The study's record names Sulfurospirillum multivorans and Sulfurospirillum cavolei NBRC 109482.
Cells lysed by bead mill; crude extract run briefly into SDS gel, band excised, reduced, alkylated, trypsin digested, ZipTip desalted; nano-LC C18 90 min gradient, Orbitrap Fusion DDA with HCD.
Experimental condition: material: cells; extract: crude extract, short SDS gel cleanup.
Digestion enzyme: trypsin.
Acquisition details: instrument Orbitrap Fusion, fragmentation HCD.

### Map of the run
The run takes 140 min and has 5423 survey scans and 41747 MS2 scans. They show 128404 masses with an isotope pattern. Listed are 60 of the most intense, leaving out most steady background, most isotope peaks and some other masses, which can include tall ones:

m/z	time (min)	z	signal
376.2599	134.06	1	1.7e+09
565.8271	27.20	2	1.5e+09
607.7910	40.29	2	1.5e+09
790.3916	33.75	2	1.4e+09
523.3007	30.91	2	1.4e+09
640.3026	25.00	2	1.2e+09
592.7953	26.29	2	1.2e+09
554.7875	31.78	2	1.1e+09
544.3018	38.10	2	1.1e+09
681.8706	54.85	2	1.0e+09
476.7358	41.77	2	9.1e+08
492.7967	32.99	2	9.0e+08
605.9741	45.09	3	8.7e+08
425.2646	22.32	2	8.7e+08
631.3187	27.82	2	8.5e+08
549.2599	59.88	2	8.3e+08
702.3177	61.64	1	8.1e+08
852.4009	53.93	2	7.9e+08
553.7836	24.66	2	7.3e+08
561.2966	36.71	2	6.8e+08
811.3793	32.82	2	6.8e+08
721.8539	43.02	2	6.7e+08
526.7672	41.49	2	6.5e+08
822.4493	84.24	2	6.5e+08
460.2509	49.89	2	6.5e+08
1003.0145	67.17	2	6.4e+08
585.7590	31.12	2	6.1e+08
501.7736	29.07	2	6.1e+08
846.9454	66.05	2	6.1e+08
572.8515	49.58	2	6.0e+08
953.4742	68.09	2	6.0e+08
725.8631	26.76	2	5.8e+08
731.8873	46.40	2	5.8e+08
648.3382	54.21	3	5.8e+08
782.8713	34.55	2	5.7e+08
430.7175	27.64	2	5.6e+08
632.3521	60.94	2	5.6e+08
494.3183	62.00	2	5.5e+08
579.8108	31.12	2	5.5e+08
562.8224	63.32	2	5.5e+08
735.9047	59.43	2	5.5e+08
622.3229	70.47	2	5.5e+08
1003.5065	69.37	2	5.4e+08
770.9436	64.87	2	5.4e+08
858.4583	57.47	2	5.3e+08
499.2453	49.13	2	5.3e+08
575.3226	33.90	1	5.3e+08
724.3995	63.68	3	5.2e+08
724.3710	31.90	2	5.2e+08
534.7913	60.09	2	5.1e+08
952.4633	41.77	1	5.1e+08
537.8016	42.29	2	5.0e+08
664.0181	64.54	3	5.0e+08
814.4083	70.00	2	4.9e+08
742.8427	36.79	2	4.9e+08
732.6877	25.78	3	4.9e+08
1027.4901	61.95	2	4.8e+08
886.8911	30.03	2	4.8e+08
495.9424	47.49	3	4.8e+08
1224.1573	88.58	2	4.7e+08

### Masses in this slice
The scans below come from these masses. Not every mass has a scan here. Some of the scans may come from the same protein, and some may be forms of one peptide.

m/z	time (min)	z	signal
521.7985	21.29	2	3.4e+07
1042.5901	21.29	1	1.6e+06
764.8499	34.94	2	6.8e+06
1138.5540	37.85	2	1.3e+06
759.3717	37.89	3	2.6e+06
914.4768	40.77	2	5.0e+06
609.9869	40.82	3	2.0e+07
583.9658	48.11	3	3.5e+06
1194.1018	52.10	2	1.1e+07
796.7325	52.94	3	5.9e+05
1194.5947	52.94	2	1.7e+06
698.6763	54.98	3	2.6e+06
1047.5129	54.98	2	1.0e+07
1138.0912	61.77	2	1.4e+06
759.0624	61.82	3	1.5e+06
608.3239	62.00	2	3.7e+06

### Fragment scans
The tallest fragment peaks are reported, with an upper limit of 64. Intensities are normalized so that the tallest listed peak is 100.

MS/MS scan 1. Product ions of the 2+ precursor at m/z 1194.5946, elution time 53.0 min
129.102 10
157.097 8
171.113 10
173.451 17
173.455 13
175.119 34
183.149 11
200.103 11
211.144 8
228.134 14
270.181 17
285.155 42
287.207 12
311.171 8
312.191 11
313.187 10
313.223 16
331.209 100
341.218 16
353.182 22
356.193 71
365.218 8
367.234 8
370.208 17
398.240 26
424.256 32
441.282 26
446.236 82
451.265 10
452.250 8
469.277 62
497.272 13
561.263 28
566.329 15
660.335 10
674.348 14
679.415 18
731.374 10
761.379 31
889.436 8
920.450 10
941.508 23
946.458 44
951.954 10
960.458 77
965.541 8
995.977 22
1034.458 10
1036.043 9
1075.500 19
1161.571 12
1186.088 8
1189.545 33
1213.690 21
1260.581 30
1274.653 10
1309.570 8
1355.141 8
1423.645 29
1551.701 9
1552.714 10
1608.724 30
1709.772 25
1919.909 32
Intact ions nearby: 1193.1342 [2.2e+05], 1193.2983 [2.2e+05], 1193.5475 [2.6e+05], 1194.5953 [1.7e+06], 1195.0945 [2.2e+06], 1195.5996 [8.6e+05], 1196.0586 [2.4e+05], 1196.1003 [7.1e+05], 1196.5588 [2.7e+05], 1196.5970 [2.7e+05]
Sequences that fit:
1. IGVQAPITGQYANEGQSIDN(deam)GVR, 99%
Source protein: Amino acid ABC transporter, amino acid-binding protein LivJ/LivK-like (SMUL_0463, A0AA86AJS0)
Peak annotations: 175.119 (y1) | 331.209 (y3) | 446.236 (y4) | 561.263 (y5) | 674.348 (y6) | 761.379 (y7) | 889.436 (y8) | 946.458 (y9) | 1075.500 (y10) | 1189.545 (y11) | 1260.581 (y12) | 1423.645 (y13) | 1551.701 (y14) | 1608.724 (y15) | 1709.772 (y16) | 1919.909 (y18) | 960.458 (y18²⁺) | 995.977 (y19²⁺) | 171.113 (b2) | 270.181 (b3) | 398.240 (b4) | 469.277 (b5) | 566.329 (b6) | 679.415 (b7) | 965.541 (b10) | 451.265 (b5-H2O) | 452.250 (b5-NH3) | 441.282 (a5) | 1186.088 (parent-NH3²⁺) | 129.102 (internal GV-CO) | 157.097 (internal GV) | 183.149 (internal PI-CO) | 200.103 (internal QA) | 211.144 (internal PI) | 228.134 (internal VQ) | 285.155 (internal GVQ) | 312.191 (internal PIT) | 356.193 (internal GVQA) | 497.272 (internal PITGQ) | 660.335 (internal PITGQY) | 1552.714 (y14 iso1)

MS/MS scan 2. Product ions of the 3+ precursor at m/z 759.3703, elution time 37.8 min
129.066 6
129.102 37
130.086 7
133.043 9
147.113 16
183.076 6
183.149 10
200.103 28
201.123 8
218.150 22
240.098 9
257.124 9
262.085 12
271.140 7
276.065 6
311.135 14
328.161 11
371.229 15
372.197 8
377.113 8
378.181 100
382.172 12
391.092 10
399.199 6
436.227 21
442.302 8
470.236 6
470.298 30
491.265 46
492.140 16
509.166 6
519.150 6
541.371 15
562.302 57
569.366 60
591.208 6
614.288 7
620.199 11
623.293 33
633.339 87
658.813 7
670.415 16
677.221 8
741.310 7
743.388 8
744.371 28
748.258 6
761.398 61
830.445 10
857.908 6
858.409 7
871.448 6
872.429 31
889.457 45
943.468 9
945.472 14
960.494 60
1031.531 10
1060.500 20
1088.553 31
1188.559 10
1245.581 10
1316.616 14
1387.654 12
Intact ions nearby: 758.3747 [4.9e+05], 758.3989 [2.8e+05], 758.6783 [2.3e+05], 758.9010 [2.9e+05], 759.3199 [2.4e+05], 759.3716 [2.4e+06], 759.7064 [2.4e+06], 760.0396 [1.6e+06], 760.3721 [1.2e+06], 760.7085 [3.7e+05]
Sequences that fit:
1. KIEVVTC(cam)DDQGAAQQAAIC(cam)AK, 99%
Source protein: Amino acid ABC transporter, amino acid-binding protein LivJ/LivK-like (SMUL_0463, A0AA86AJS0)
Peak annotations: 147.113 (y1) | 218.150 (y2) | 378.181 (y3) | 491.265 (y4) | 562.302 (y5) | 633.339 (y6) | 761.398 (y7) | 889.457 (y8) | 960.494 (y9) | 1031.531 (y10) | 1088.553 (y11) | 371.229 (b3) | 470.298 (b4) | 569.366 (b5) | 670.415 (b6) | 830.445 (b7) | 945.472 (b8) | 1060.500 (b9) | 1188.559 (b10) | 1245.581 (b11) | 623.293 (b11²⁺) | 1316.616 (b12) | 658.813 (b12²⁺) | 1387.654 (b13) | 857.908 (b16²⁺) | 129.102 (y1-H2O) | 130.086 (y1-NH3) | 201.123 (y2-NH3) | 744.371 (y7-NH3) | 872.429 (y8-NH3) | 943.468 (y9-NH3) | 614.288 (b11-H2O²⁺) | 442.302 (a4) | 541.371 (a5) | 129.066 (internal GA) | 200.103 (internal AQ) | 257.124 (internal QQ) | 262.085 (internal TC(cam)) | 271.140 (internal AAQ) | 276.065 (internal C(cam)D) | 328.161 (internal AQQ) | 377.113 (internal TC(cam)D) | 391.092 (internal C(cam)DD) | 399.199 (internal AAQQ) | 492.140 (internal TC(cam)DD) | 519.150 (internal C(cam)DDQ) | 133.043 (imm(C(cam))) | 858.409 (b16²⁺ iso1)

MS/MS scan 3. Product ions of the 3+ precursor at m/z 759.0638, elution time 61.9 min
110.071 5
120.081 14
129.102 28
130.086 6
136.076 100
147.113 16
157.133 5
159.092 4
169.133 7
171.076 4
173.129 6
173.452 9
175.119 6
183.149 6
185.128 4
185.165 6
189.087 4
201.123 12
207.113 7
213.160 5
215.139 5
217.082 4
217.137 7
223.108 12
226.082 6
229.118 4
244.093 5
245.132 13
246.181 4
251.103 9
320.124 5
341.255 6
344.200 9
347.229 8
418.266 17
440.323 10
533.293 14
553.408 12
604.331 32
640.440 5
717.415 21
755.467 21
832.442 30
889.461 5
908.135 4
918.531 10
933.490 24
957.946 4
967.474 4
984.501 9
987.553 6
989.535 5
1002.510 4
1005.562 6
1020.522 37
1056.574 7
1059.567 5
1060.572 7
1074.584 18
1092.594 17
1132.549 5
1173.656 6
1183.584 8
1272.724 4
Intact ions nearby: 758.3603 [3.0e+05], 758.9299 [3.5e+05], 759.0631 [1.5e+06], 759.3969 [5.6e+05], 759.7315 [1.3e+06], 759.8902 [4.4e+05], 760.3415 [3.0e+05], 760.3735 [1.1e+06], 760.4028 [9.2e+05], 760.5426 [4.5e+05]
Sequences that fit:
1. KIVVLSDYSSYSTDLADATVK, 99%
Source protein: Amino acid ABC transporter, amino acid-binding protein LivJ/LivK-like (SMUL_0463, A0AA86AJS0)
Peak annotations: 147.113 (y1) | 246.181 (y2) | 347.229 (y3) | 418.266 (y4) | 533.293 (y5) | 604.331 (y6) | 717.415 (y7) | 832.442 (y8) | 933.490 (y9) | 1020.522 (y10) | 1183.584 (y11) | 341.255 (b3) | 440.323 (b4) | 553.408 (b5) | 640.440 (b6) | 755.467 (b7) | 918.531 (b8) | 1005.562 (b9) | 1092.594 (b10) | 129.102 (y1-H2O) | 130.086 (y1-NH3) | 201.123 (y4-NH3²⁺) | 1002.510 (y10-H2O) | 987.553 (b9-H2O) | 1074.584 (b10-H2O) | 157.133 (internal LA-CO) | 171.076 (internal ST-H2O) | 185.128 (internal LA) | 185.165 (internal IV-CO) | 189.087 (internal ST) | 213.160 (internal IV) | 217.082 (internal TD) | 223.108 (internal YS-CO) | 229.118 (internal DL) | 251.103 (internal YS) | 136.076 (imm(Y))

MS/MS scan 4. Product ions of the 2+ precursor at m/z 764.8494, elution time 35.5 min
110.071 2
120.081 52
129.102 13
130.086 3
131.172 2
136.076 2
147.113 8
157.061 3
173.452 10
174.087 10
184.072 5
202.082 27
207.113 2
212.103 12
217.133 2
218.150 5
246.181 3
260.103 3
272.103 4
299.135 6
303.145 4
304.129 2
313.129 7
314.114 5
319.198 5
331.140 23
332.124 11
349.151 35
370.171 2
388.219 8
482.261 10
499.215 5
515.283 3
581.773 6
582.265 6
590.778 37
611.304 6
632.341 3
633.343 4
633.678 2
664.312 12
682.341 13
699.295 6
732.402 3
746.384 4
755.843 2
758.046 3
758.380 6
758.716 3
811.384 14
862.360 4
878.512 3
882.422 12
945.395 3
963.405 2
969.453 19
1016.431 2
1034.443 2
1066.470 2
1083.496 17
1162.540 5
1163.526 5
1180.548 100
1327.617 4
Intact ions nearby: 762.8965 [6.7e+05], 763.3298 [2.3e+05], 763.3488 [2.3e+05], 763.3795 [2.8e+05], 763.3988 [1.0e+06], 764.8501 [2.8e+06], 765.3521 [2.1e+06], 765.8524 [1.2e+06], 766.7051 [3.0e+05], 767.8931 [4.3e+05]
Sequences that fit:
1. NSFPNSAEAEYTAK, 99%
Source protein: Amino acid ABC transporter, amino acid-binding protein LivJ/LivK-like (SMUL_0463, A0AA86AJS0)
Peak annotations: 147.113 (y1) | 218.150 (y2) | 319.198 (y3) | 482.261 (y4) | 611.304 (y5) | 682.341 (y6) | 811.384 (y7) | 882.422 (y8) | 969.453 (y9) | 1083.496 (y10) | 1180.548 (y11) | 590.778 (y11²⁺) | 1327.617 (y12) | 664.312 (y12²⁺) | 202.082 (b2) | 349.151 (b3) | 129.102 (y1-H2O) | 130.086 (y1-NH3) | 1066.470 (y10-NH3) | 1162.540 (y11-H2O) | 1163.526 (y11-NH3) | 581.773 (y11-H2O²⁺) | 582.265 (y11-NH3²⁺) | 184.072 (b2-H2O) | 331.140 (b3-H2O) | 332.124 (b3-NH3) | 174.087 (a2) | 755.843 (parent-H2O²⁺) | 212.103 (internal PN) | 299.135 (internal PNS) | 370.171 (internal PNSA) | 499.215 (internal PNSAE) | 120.081 (imm(F)) | 136.076 (imm(Y))

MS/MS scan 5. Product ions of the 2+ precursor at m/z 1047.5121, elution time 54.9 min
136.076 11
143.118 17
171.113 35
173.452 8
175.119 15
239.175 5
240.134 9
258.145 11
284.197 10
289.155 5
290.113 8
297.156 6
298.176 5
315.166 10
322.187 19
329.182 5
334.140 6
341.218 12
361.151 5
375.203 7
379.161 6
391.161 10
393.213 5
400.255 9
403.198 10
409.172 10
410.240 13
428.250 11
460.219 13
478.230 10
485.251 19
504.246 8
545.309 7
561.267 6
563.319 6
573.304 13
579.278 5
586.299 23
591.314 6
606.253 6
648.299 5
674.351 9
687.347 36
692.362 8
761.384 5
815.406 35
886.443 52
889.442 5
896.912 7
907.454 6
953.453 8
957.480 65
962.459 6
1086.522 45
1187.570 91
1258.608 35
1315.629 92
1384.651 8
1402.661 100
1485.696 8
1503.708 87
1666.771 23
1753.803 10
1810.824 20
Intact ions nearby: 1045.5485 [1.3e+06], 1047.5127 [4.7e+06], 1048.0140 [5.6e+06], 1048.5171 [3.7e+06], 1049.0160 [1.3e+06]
Sequences that fit:
1. AVIGSYTSGATEAAQTTYFR, 99%
Source protein: Amino acid ABC transporter, amino acid-binding protein LivJ/LivK-like (SMUL_0463, A0AA86AJS0)
Peak annotations: 175.119 (y1) | 322.187 (y2) | 485.251 (y3) | 586.299 (y4) | 687.347 (y5) | 815.406 (y6) | 886.443 (y7) | 957.480 (y8) | 1086.522 (y9) | 1187.570 (y10) | 1258.608 (y11) | 1315.629 (y12) | 1402.661 (y13) | 1503.708 (y14) | 1666.771 (y15) | 1753.803 (y16) | 1810.824 (y17) | 962.459 (y18²⁺) | 171.113 (b2) | 284.197 (b3) | 341.218 (b4) | 428.250 (b5) | 591.314 (b6) | 692.362 (b7) | 907.454 (b10) | 1384.651 (y13-H2O) | 1485.696 (y14-H2O) | 896.912 (y17-H2O²⁺) | 953.453 (y18-H2O²⁺) | 410.240 (b5-H2O) | 573.304 (b6-H2O) | 674.351 (b7-H2O) | 761.384 (b8-H2O) | 889.442 (b10-H2O) | 143.118 (a2) | 400.255 (a5) | 563.319 (a6) | 240.134 (internal IGS-H2O) | 258.145 (internal IGS) | 409.172 (internal GSYT) | 136.076 (imm(Y))

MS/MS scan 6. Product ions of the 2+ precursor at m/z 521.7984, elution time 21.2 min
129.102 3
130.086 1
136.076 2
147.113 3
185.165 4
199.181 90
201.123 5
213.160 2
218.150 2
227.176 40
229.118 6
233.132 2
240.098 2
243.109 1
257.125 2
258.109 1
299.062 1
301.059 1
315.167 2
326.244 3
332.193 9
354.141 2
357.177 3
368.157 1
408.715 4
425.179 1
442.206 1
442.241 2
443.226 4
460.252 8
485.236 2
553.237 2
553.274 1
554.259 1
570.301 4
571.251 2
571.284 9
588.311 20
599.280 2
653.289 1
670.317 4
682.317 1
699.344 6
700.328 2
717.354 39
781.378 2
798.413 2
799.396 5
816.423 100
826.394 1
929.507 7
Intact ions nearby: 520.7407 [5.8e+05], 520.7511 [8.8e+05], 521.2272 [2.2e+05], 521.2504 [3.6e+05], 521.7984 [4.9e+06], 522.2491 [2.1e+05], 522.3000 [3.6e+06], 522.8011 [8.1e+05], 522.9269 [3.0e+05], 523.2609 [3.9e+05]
Sequences that fit:
1. LIVEQQNAK, 99%
Source protein: Amino acid ABC transporter, amino acid-binding protein LivJ/LivK-like (SMUL_0463, A0AA86AJS0)
Peak annotations: 147.113 (y1) | 218.150 (y2) | 332.193 (y3) | 460.252 (y4) | 588.311 (y5) | 717.354 (y6) | 816.423 (y7) | 408.715 (y7²⁺) | 929.507 (y8) | 227.176 (b2) | 326.244 (b3) | 129.102 (y1-H2O) | 130.086 (y1-NH3) | 201.123 (y2-NH3) | 315.167 (y3-NH3) | 442.241 (y4-H2O) | 443.226 (y4-NH3) | 571.284 (y5-NH3) | 699.344 (y6-H2O) | 700.328 (y6-NH3) | 798.413 (y7-H2O) | 799.396 (y7-NH3) | 199.181 (a2) | 185.165 (internal IV-CO) | 213.160 (internal IV) | 229.118 (internal VE) | 240.098 (internal EQ-H2O) | 243.109 (internal QN) | 257.125 (internal QQ) | 258.109 (internal EQ) | 357.177 (internal VEQ) | 442.206 (internal QQNA) | 485.236 (internal VEQQ)

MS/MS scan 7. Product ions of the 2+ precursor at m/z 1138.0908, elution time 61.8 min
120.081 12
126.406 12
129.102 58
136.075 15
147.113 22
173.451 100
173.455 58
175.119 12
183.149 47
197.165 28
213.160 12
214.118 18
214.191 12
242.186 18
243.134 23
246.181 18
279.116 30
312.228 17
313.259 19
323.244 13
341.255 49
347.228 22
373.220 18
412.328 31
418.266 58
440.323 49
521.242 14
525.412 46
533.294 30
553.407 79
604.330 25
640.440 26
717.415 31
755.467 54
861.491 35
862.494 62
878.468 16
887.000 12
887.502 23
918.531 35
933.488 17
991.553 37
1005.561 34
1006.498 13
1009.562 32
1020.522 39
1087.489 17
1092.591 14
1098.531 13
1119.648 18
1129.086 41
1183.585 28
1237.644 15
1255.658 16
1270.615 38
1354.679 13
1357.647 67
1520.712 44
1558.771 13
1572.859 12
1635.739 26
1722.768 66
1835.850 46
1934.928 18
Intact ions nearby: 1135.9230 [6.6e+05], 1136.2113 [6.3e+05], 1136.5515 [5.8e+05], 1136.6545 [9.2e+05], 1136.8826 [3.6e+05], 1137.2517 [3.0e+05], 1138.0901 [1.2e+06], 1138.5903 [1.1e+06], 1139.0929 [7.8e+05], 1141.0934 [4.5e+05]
Same neutral mass as scan 3, in a different charge state and at about the same time. Shared peaks include scan 3's y3, y4, y5, y6, y7, y9, y10 and y11.
Sequences that fit:
1. KIVVLSDYSSYSTDLADATVK, 99%
Source protein: Amino acid ABC transporter, amino acid-binding protein LivJ/LivK-like (SMUL_0463, A0AA86AJS0)
Peak annotations: 147.113 (y1) | 246.181 (y2) | 347.228 (y3) | 418.266 (y4) | 533.294 (y5) | 604.330 (y6) | 717.415 (y7) | 933.488 (y9) | 1020.522 (y10) | 1183.585 (y11) | 1270.615 (y12) | 1357.647 (y13) | 1520.712 (y14) | 1635.739 (y15) | 1722.768 (y16) | 1835.850 (y17) | 1934.928 (y18) | 242.186 (b2) | 341.255 (b3) | 440.323 (b4) | 553.407 (b5) | 640.440 (b6) | 755.467 (b7) | 918.531 (b8) | 1005.561 (b9) | 1092.591 (b10) | 1255.658 (b11) | 1558.771 (b14) | 129.102 (y1-H2O) | 323.244 (b3-H2O) | 1237.644 (b11-H2O) | 1006.498 (b19-H2O²⁺) | 214.191 (a2) | 313.259 (a3) | 412.328 (a4) | 525.412 (a5) | 1129.086 (parent-H2O²⁺) | 213.160 (internal IV) | 312.228 (internal IVV) | 136.075 (imm(Y))

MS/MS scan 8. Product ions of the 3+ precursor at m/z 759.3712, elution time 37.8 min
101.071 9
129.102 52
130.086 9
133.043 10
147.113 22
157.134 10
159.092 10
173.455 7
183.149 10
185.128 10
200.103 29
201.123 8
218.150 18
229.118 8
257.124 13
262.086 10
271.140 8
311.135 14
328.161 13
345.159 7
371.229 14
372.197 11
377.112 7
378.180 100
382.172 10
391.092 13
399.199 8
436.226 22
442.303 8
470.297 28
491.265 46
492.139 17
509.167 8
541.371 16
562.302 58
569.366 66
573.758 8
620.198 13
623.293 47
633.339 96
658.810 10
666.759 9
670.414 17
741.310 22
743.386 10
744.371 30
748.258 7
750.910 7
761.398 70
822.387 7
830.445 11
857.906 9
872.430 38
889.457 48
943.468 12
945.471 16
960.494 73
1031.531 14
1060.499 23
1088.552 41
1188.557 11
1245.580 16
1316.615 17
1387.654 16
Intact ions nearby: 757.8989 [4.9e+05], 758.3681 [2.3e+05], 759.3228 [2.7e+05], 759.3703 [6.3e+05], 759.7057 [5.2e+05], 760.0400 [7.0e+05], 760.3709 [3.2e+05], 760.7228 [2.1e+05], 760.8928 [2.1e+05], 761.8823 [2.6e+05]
Same precursor as scan 2 and at about the same time. Recurring here: scan 2's y4, y5, y6, y7, y8, y9, y10 and y11.
Sequences that fit:
1. KIEVVTC(cam)DDQGAAQQAAIC(cam)AK, 99%
Source protein: Amino acid ABC transporter, amino acid-binding protein LivJ/LivK-like (SMUL_0463, A0AA86AJS0)
Peak annotations: 147.113 (y1) | 218.150 (y2) | 378.180 (y3) | 491.265 (y4) | 562.302 (y5) | 633.339 (y6) | 761.398 (y7) | 889.457 (y8) | 960.494 (y9) | 1031.531 (y10) | 1088.552 (y11) | 371.229 (b3) | 470.297 (b4) | 569.366 (b5) | 670.414 (b6) | 830.445 (b7) | 945.471 (b8) | 1060.499 (b9) | 1188.557 (b10) | 1245.580 (b11) | 623.293 (b11²⁺) | 1316.615 (b12) | 658.810 (b12²⁺) | 1387.654 (b13) | 822.387 (b15²⁺) | 857.906 (b16²⁺) | 129.102 (y1-H2O) | 130.086 (y1-NH3) | 201.123 (y2-NH3) | 744.371 (y7-NH3) | 872.430 (y8-NH3) | 943.468 (y9-NH3) | 442.303 (a4) | 541.371 (a5) | 157.134 (internal AI-CO) | 185.128 (internal AI) | 200.103 (internal AQ) | 229.118 (internal EV) | 257.124 (internal QQ) | 262.086 (internal TC(cam)) | 271.140 (internal AAQ) | 328.161 (internal AQQ) | 345.159 (internal AIC(cam)) | 377.112 (internal TC(cam)D) | 391.092 (internal C(cam)DD) | 399.199 (internal AAQQ) | 492.139 (internal TC(cam)DD) | 101.071 (imm(Q)) | 133.043 (imm(C(cam)))

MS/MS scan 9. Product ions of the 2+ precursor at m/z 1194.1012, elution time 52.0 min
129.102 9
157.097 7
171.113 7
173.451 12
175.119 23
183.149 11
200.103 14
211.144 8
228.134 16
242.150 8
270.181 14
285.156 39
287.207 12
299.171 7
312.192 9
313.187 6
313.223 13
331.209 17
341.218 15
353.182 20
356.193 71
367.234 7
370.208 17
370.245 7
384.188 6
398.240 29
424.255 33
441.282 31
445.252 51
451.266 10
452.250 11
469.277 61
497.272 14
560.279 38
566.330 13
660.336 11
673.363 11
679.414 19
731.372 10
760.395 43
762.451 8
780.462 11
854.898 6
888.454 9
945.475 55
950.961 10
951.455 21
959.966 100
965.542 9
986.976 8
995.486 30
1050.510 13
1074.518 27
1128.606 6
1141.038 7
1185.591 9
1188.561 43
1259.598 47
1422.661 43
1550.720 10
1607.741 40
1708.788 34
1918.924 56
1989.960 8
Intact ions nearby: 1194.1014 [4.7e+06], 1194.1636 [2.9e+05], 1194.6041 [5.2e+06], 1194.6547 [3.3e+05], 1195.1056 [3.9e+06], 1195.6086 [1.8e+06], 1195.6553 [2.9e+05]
Relative to scan 1, the neutral mass is about 0.99 Da lighter. The peaks in common include scan 1's b3, b4, b5, b6, b7, b10, y1 and y3. Shifted by that mass: scan 1's y4 to 445.252, y5 to 560.279, y6 to 673.363, y7 to 760.395, y8 to 888.454.
Sequences that fit:
1. IGVQAPITGQYANEGQSIDNGVR, 99%
Source protein: Amino acid ABC transporter, amino acid-binding protein LivJ/LivK-like (SMUL_0463, A0AA86AJS0)
Peak annotations: 175.119 (y1) | 331.209 (y3) | 445.252 (y4) | 560.279 (y5) | 673.363 (y6) | 760.395 (y7) | 888.454 (y8) | 945.475 (y9) | 1074.518 (y10) | 1188.561 (y11) | 1259.598 (y12) | 1422.661 (y13) | 1550.720 (y14) | 1607.741 (y15) | 1708.788 (y16) | 854.898 (y16²⁺) | 1918.924 (y18) | 959.966 (y18²⁺) | 1989.960 (y19) | 995.486 (y19²⁺) | 171.113 (b2) | 270.181 (b3) | 398.240 (b4) | 469.277 (b5) | 566.330 (b6) | 679.414 (b7) | 780.462 (b8) | 965.542 (b10) | 1128.606 (b11) | 950.961 (y18-H2O²⁺) | 951.455 (y18-NH3²⁺) | 986.976 (y19-NH3²⁺) | 1050.510 (y20-H2O²⁺) | 451.266 (b5-H2O) | 452.250 (b5-NH3) | 762.451 (b8-H2O) | 370.245 (a4) | 441.282 (a5) | 1185.591 (parent-NH3²⁺) | 129.102 (internal GV-CO) | 157.097 (internal GV) | 183.149 (internal PI-CO) | 200.103 (internal QA) | 211.144 (internal PI) | 228.134 (internal VQ) | 285.156 (internal GVQ) | 299.171 (internal VQA) | 312.192 (internal PIT) | 356.193 (internal GVQA) | 497.272 (internal PITGQ) | 660.336 (internal PITGQY)

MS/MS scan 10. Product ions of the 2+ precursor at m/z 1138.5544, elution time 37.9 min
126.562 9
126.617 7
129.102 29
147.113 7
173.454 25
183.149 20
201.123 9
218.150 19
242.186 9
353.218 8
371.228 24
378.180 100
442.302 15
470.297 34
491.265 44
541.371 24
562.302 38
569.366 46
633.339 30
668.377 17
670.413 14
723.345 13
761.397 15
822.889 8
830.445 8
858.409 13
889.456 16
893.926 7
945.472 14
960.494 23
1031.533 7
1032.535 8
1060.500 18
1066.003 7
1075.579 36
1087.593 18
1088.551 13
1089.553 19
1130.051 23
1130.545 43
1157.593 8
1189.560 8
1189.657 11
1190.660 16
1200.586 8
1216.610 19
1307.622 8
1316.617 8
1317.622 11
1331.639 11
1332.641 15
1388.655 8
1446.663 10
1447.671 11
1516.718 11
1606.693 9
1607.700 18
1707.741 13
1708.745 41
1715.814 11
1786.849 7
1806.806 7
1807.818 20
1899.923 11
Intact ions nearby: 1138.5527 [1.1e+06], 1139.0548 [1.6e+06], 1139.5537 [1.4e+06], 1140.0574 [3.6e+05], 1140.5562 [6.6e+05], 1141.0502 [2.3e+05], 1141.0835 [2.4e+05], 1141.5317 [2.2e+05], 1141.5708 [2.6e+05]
Same neutral mass as scan 8, in a different charge state and at about the same time. The peaks in common include scan 8's y4, y5, y6, y7, y8, y9, y10 and y11.
Sequences that fit:
1. KIEVVTC(cam)DDQGAAQQAAIC(cam)AK, 99%
Source protein: Amino acid ABC transporter, amino acid-binding protein LivJ/LivK-like (SMUL_0463, A0AA86AJS0)
Peak annotations: 147.113 (y1) | 218.150 (y2) | 378.180 (y3) | 491.265 (y4) | 562.302 (y5) | 633.339 (y6) | 761.397 (y7) | 889.456 (y8) | 960.494 (y9) | 1031.533 (y10) | 1088.551 (y11) | 1216.610 (y12) | 1331.639 (y13) | 1446.663 (y14) | 1606.693 (y15) | 1707.741 (y16) | 1806.806 (y17) | 242.186 (b2) | 371.228 (b3) | 470.297 (b4) | 569.366 (b5) | 670.413 (b6) | 830.445 (b7) | 945.472 (b8) | 1060.500 (b9) | 1316.617 (b12) | 129.102 (y1-H2O) | 201.123 (y2-NH3) | 353.218 (b3-H2O) | 442.302 (a4) | 541.371 (a5) | 1032.535 (y10 iso1) | 1317.622 (b12 iso1) | 1332.641 (y13 iso1) | 1447.671 (y14 iso1)

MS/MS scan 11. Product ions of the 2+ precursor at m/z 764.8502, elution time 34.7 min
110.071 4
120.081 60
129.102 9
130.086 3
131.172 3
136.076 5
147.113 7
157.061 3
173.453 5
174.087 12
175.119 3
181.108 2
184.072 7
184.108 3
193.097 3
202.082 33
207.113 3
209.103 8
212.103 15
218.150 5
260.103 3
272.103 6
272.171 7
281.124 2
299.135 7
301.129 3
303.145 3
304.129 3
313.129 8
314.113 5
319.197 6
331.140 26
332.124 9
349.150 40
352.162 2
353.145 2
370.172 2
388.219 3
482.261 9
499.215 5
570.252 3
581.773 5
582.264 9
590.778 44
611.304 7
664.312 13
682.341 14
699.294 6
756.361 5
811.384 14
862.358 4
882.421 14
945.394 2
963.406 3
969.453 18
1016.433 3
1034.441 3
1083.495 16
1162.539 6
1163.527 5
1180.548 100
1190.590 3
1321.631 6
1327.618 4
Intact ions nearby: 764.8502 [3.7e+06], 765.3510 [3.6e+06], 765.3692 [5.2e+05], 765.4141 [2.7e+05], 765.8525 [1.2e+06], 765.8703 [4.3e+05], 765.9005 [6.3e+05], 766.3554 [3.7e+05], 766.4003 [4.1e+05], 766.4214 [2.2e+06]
The same precursor as scan 4. The peaks in common include that scan's y7, y8, y9, y10, y11, y11²⁺, y12 and y12²⁺.
Sequences that fit:
1. NSFPNSAEAEYTAK, 99%
Source protein: Amino acid ABC transporter, amino acid-binding protein LivJ/LivK-like (SMUL_0463, A0AA86AJS0)
Peak annotations: 147.113 (y1) | 218.150 (y2) | 319.197 (y3) | 482.261 (y4) | 611.304 (y5) | 682.341 (y6) | 811.384 (y7) | 882.421 (y8) | 969.453 (y9) | 1083.495 (y10) | 1180.548 (y11) | 590.778 (y11²⁺) | 1327.618 (y12) | 664.312 (y12²⁺) | 202.082 (b2) | 349.150 (b3) | 129.102 (y1-H2O) | 130.086 (y1-NH3) | 1162.539 (y11-H2O) | 1163.527 (y11-NH3) | 581.773 (y11-H2O²⁺) | 582.264 (y11-NH3²⁺) | 184.072 (b2-H2O) | 331.140 (b3-H2O) | 332.124 (b3-NH3) | 174.087 (a2) | 184.108 (internal PN-CO) | 212.103 (internal PN) | 281.124 (internal PNS-H2O) | 299.135 (internal PNS) | 370.172 (internal PNSA) | 499.215 (internal PNSAE) | 570.252 (internal PNSAEA) | 120.081 (imm(F)) | 136.076 (imm(Y))

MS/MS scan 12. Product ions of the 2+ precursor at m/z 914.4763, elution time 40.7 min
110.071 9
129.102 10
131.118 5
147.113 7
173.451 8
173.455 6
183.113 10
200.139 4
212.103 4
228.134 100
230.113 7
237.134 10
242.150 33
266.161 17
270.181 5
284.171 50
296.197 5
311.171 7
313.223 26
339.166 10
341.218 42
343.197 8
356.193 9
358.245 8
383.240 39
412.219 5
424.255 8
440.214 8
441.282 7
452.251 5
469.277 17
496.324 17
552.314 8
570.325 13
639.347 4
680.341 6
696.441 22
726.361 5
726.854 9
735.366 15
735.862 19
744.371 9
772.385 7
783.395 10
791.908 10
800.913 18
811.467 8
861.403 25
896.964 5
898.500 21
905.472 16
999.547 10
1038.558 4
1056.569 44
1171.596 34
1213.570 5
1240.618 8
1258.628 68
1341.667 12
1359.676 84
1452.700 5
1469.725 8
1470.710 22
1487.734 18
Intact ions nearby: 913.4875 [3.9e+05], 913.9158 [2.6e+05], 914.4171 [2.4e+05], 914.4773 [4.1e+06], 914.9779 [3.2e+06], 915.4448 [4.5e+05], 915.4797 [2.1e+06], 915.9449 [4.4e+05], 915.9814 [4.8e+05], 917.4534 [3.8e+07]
Sequences that fit:
1. AGVLQTSDGTSDSLIVHK, 99%
Source protein: Amino acid ABC transporter, amino acid-binding protein LivJ/LivK-like (SMUL_0463, A0AA86AJS0)
Peak annotations: 147.113 (y1) | 284.171 (y2) | 383.240 (y3) | 496.324 (y4) | 696.441 (y6) | 811.467 (y7) | 898.500 (y8) | 999.547 (y9) | 1056.569 (y10) | 1171.596 (y11) | 1258.628 (y12) | 1359.676 (y13) | 680.341 (y13²⁺) | 1487.734 (y14) | 744.371 (y14²⁺) | 800.913 (y15²⁺) | 228.134 (b3) | 341.218 (b4) | 469.277 (b5) | 570.325 (b6) | 772.385 (b8) | 129.102 (y1-H2O) | 266.161 (y2-H2O) | 1038.558 (y10-H2O) | 1240.618 (y12-H2O) | 1341.667 (y13-H2O) | 1469.725 (y14-H2O) | 1470.710 (y14-NH3) | 735.366 (y14-H2O²⁺) | 735.862 (y14-NH3²⁺) | 791.908 (y15-H2O²⁺) | 452.251 (b5-NH3) | 552.314 (b6-H2O) | 639.347 (b7-H2O) | 200.139 (a3) | 313.223 (a4) | 441.282 (a5) | 905.472 (parent-H2O²⁺) | 212.103 (internal QT-H2O) | 230.113 (internal QT) | 237.134 (internal VH) | 242.150 (internal LQ) | 270.181 (internal GVL) | 343.197 (internal LQT) | 110.071 (imm(H))

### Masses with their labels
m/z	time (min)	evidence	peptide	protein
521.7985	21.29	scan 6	LIVEQQNAK	Amino acid ABC transporter, amino acid-binding protein LivJ/LivK-like (A0AA86AJS0)
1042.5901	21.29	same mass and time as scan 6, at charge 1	LIVEQQNAK	Amino acid ABC transporter, amino acid-binding protein LivJ/LivK-like (A0AA86AJS0)
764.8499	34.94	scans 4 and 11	NSFPNSAEAEYTAK	Amino acid ABC transporter, amino acid-binding protein LivJ/LivK-like (A0AA86AJS0)
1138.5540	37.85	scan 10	KIEVVTC(cam)DDQGAAQQAAIC(cam)AK	Amino acid ABC transporter, amino acid-binding protein LivJ/LivK-like (A0AA86AJS0)
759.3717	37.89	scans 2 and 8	KIEVVTC(cam)DDQGAAQQAAIC(cam)AK	Amino acid ABC transporter, amino acid-binding protein LivJ/LivK-like (A0AA86AJS0)
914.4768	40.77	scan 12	AGVLQTSDGTSDSLIVHK	Amino acid ABC transporter, amino acid-binding protein LivJ/LivK-like (A0AA86AJS0)
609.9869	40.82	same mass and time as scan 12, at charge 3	AGVLQTSDGTSDSLIVHK	Amino acid ABC transporter, amino acid-binding protein LivJ/LivK-like (A0AA86AJS0)
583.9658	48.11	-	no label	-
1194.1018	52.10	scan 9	IGVQAPITGQYANEGQSIDNGVR	Amino acid ABC transporter, amino acid-binding protein LivJ/LivK-like (A0AA86AJS0)
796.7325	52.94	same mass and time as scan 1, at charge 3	IGVQAPITGQYANEGQSIDN(deam)GVR	Amino acid ABC transporter, amino acid-binding protein LivJ/LivK-like (A0AA86AJS0)
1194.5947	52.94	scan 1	IGVQAPITGQYANEGQSIDN(deam)GVR	Amino acid ABC transporter, amino acid-binding protein LivJ/LivK-like (A0AA86AJS0)
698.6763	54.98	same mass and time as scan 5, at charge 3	AVIGSYTSGATEAAQTTYFR	Amino acid ABC transporter, amino acid-binding protein LivJ/LivK-like (A0AA86AJS0)
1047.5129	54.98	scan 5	AVIGSYTSGATEAAQTTYFR	Amino acid ABC transporter, amino acid-binding protein LivJ/LivK-like (A0AA86AJS0)
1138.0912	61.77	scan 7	KIVVLSDYSSYSTDLADATVK	Amino acid ABC transporter, amino acid-binding protein LivJ/LivK-like (A0AA86AJS0)
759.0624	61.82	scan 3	KIVVLSDYSSYSTDLADATVK	Amino acid ABC transporter, amino acid-binding protein LivJ/LivK-like (A0AA86AJS0)
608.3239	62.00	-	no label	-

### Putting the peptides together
- Scans 1, 2, 3, 4, 5, 6, 7, 8, 9, 10, 11 and 12: 7 peptides of Amino acid ABC transporter, amino acid-binding protein LivJ/LivK-like (SMUL_0463, A0AA86AJS0). These scans cover residues 49-80, 87-107, 116-153, 160-173 and 183-203 of its 394 residues.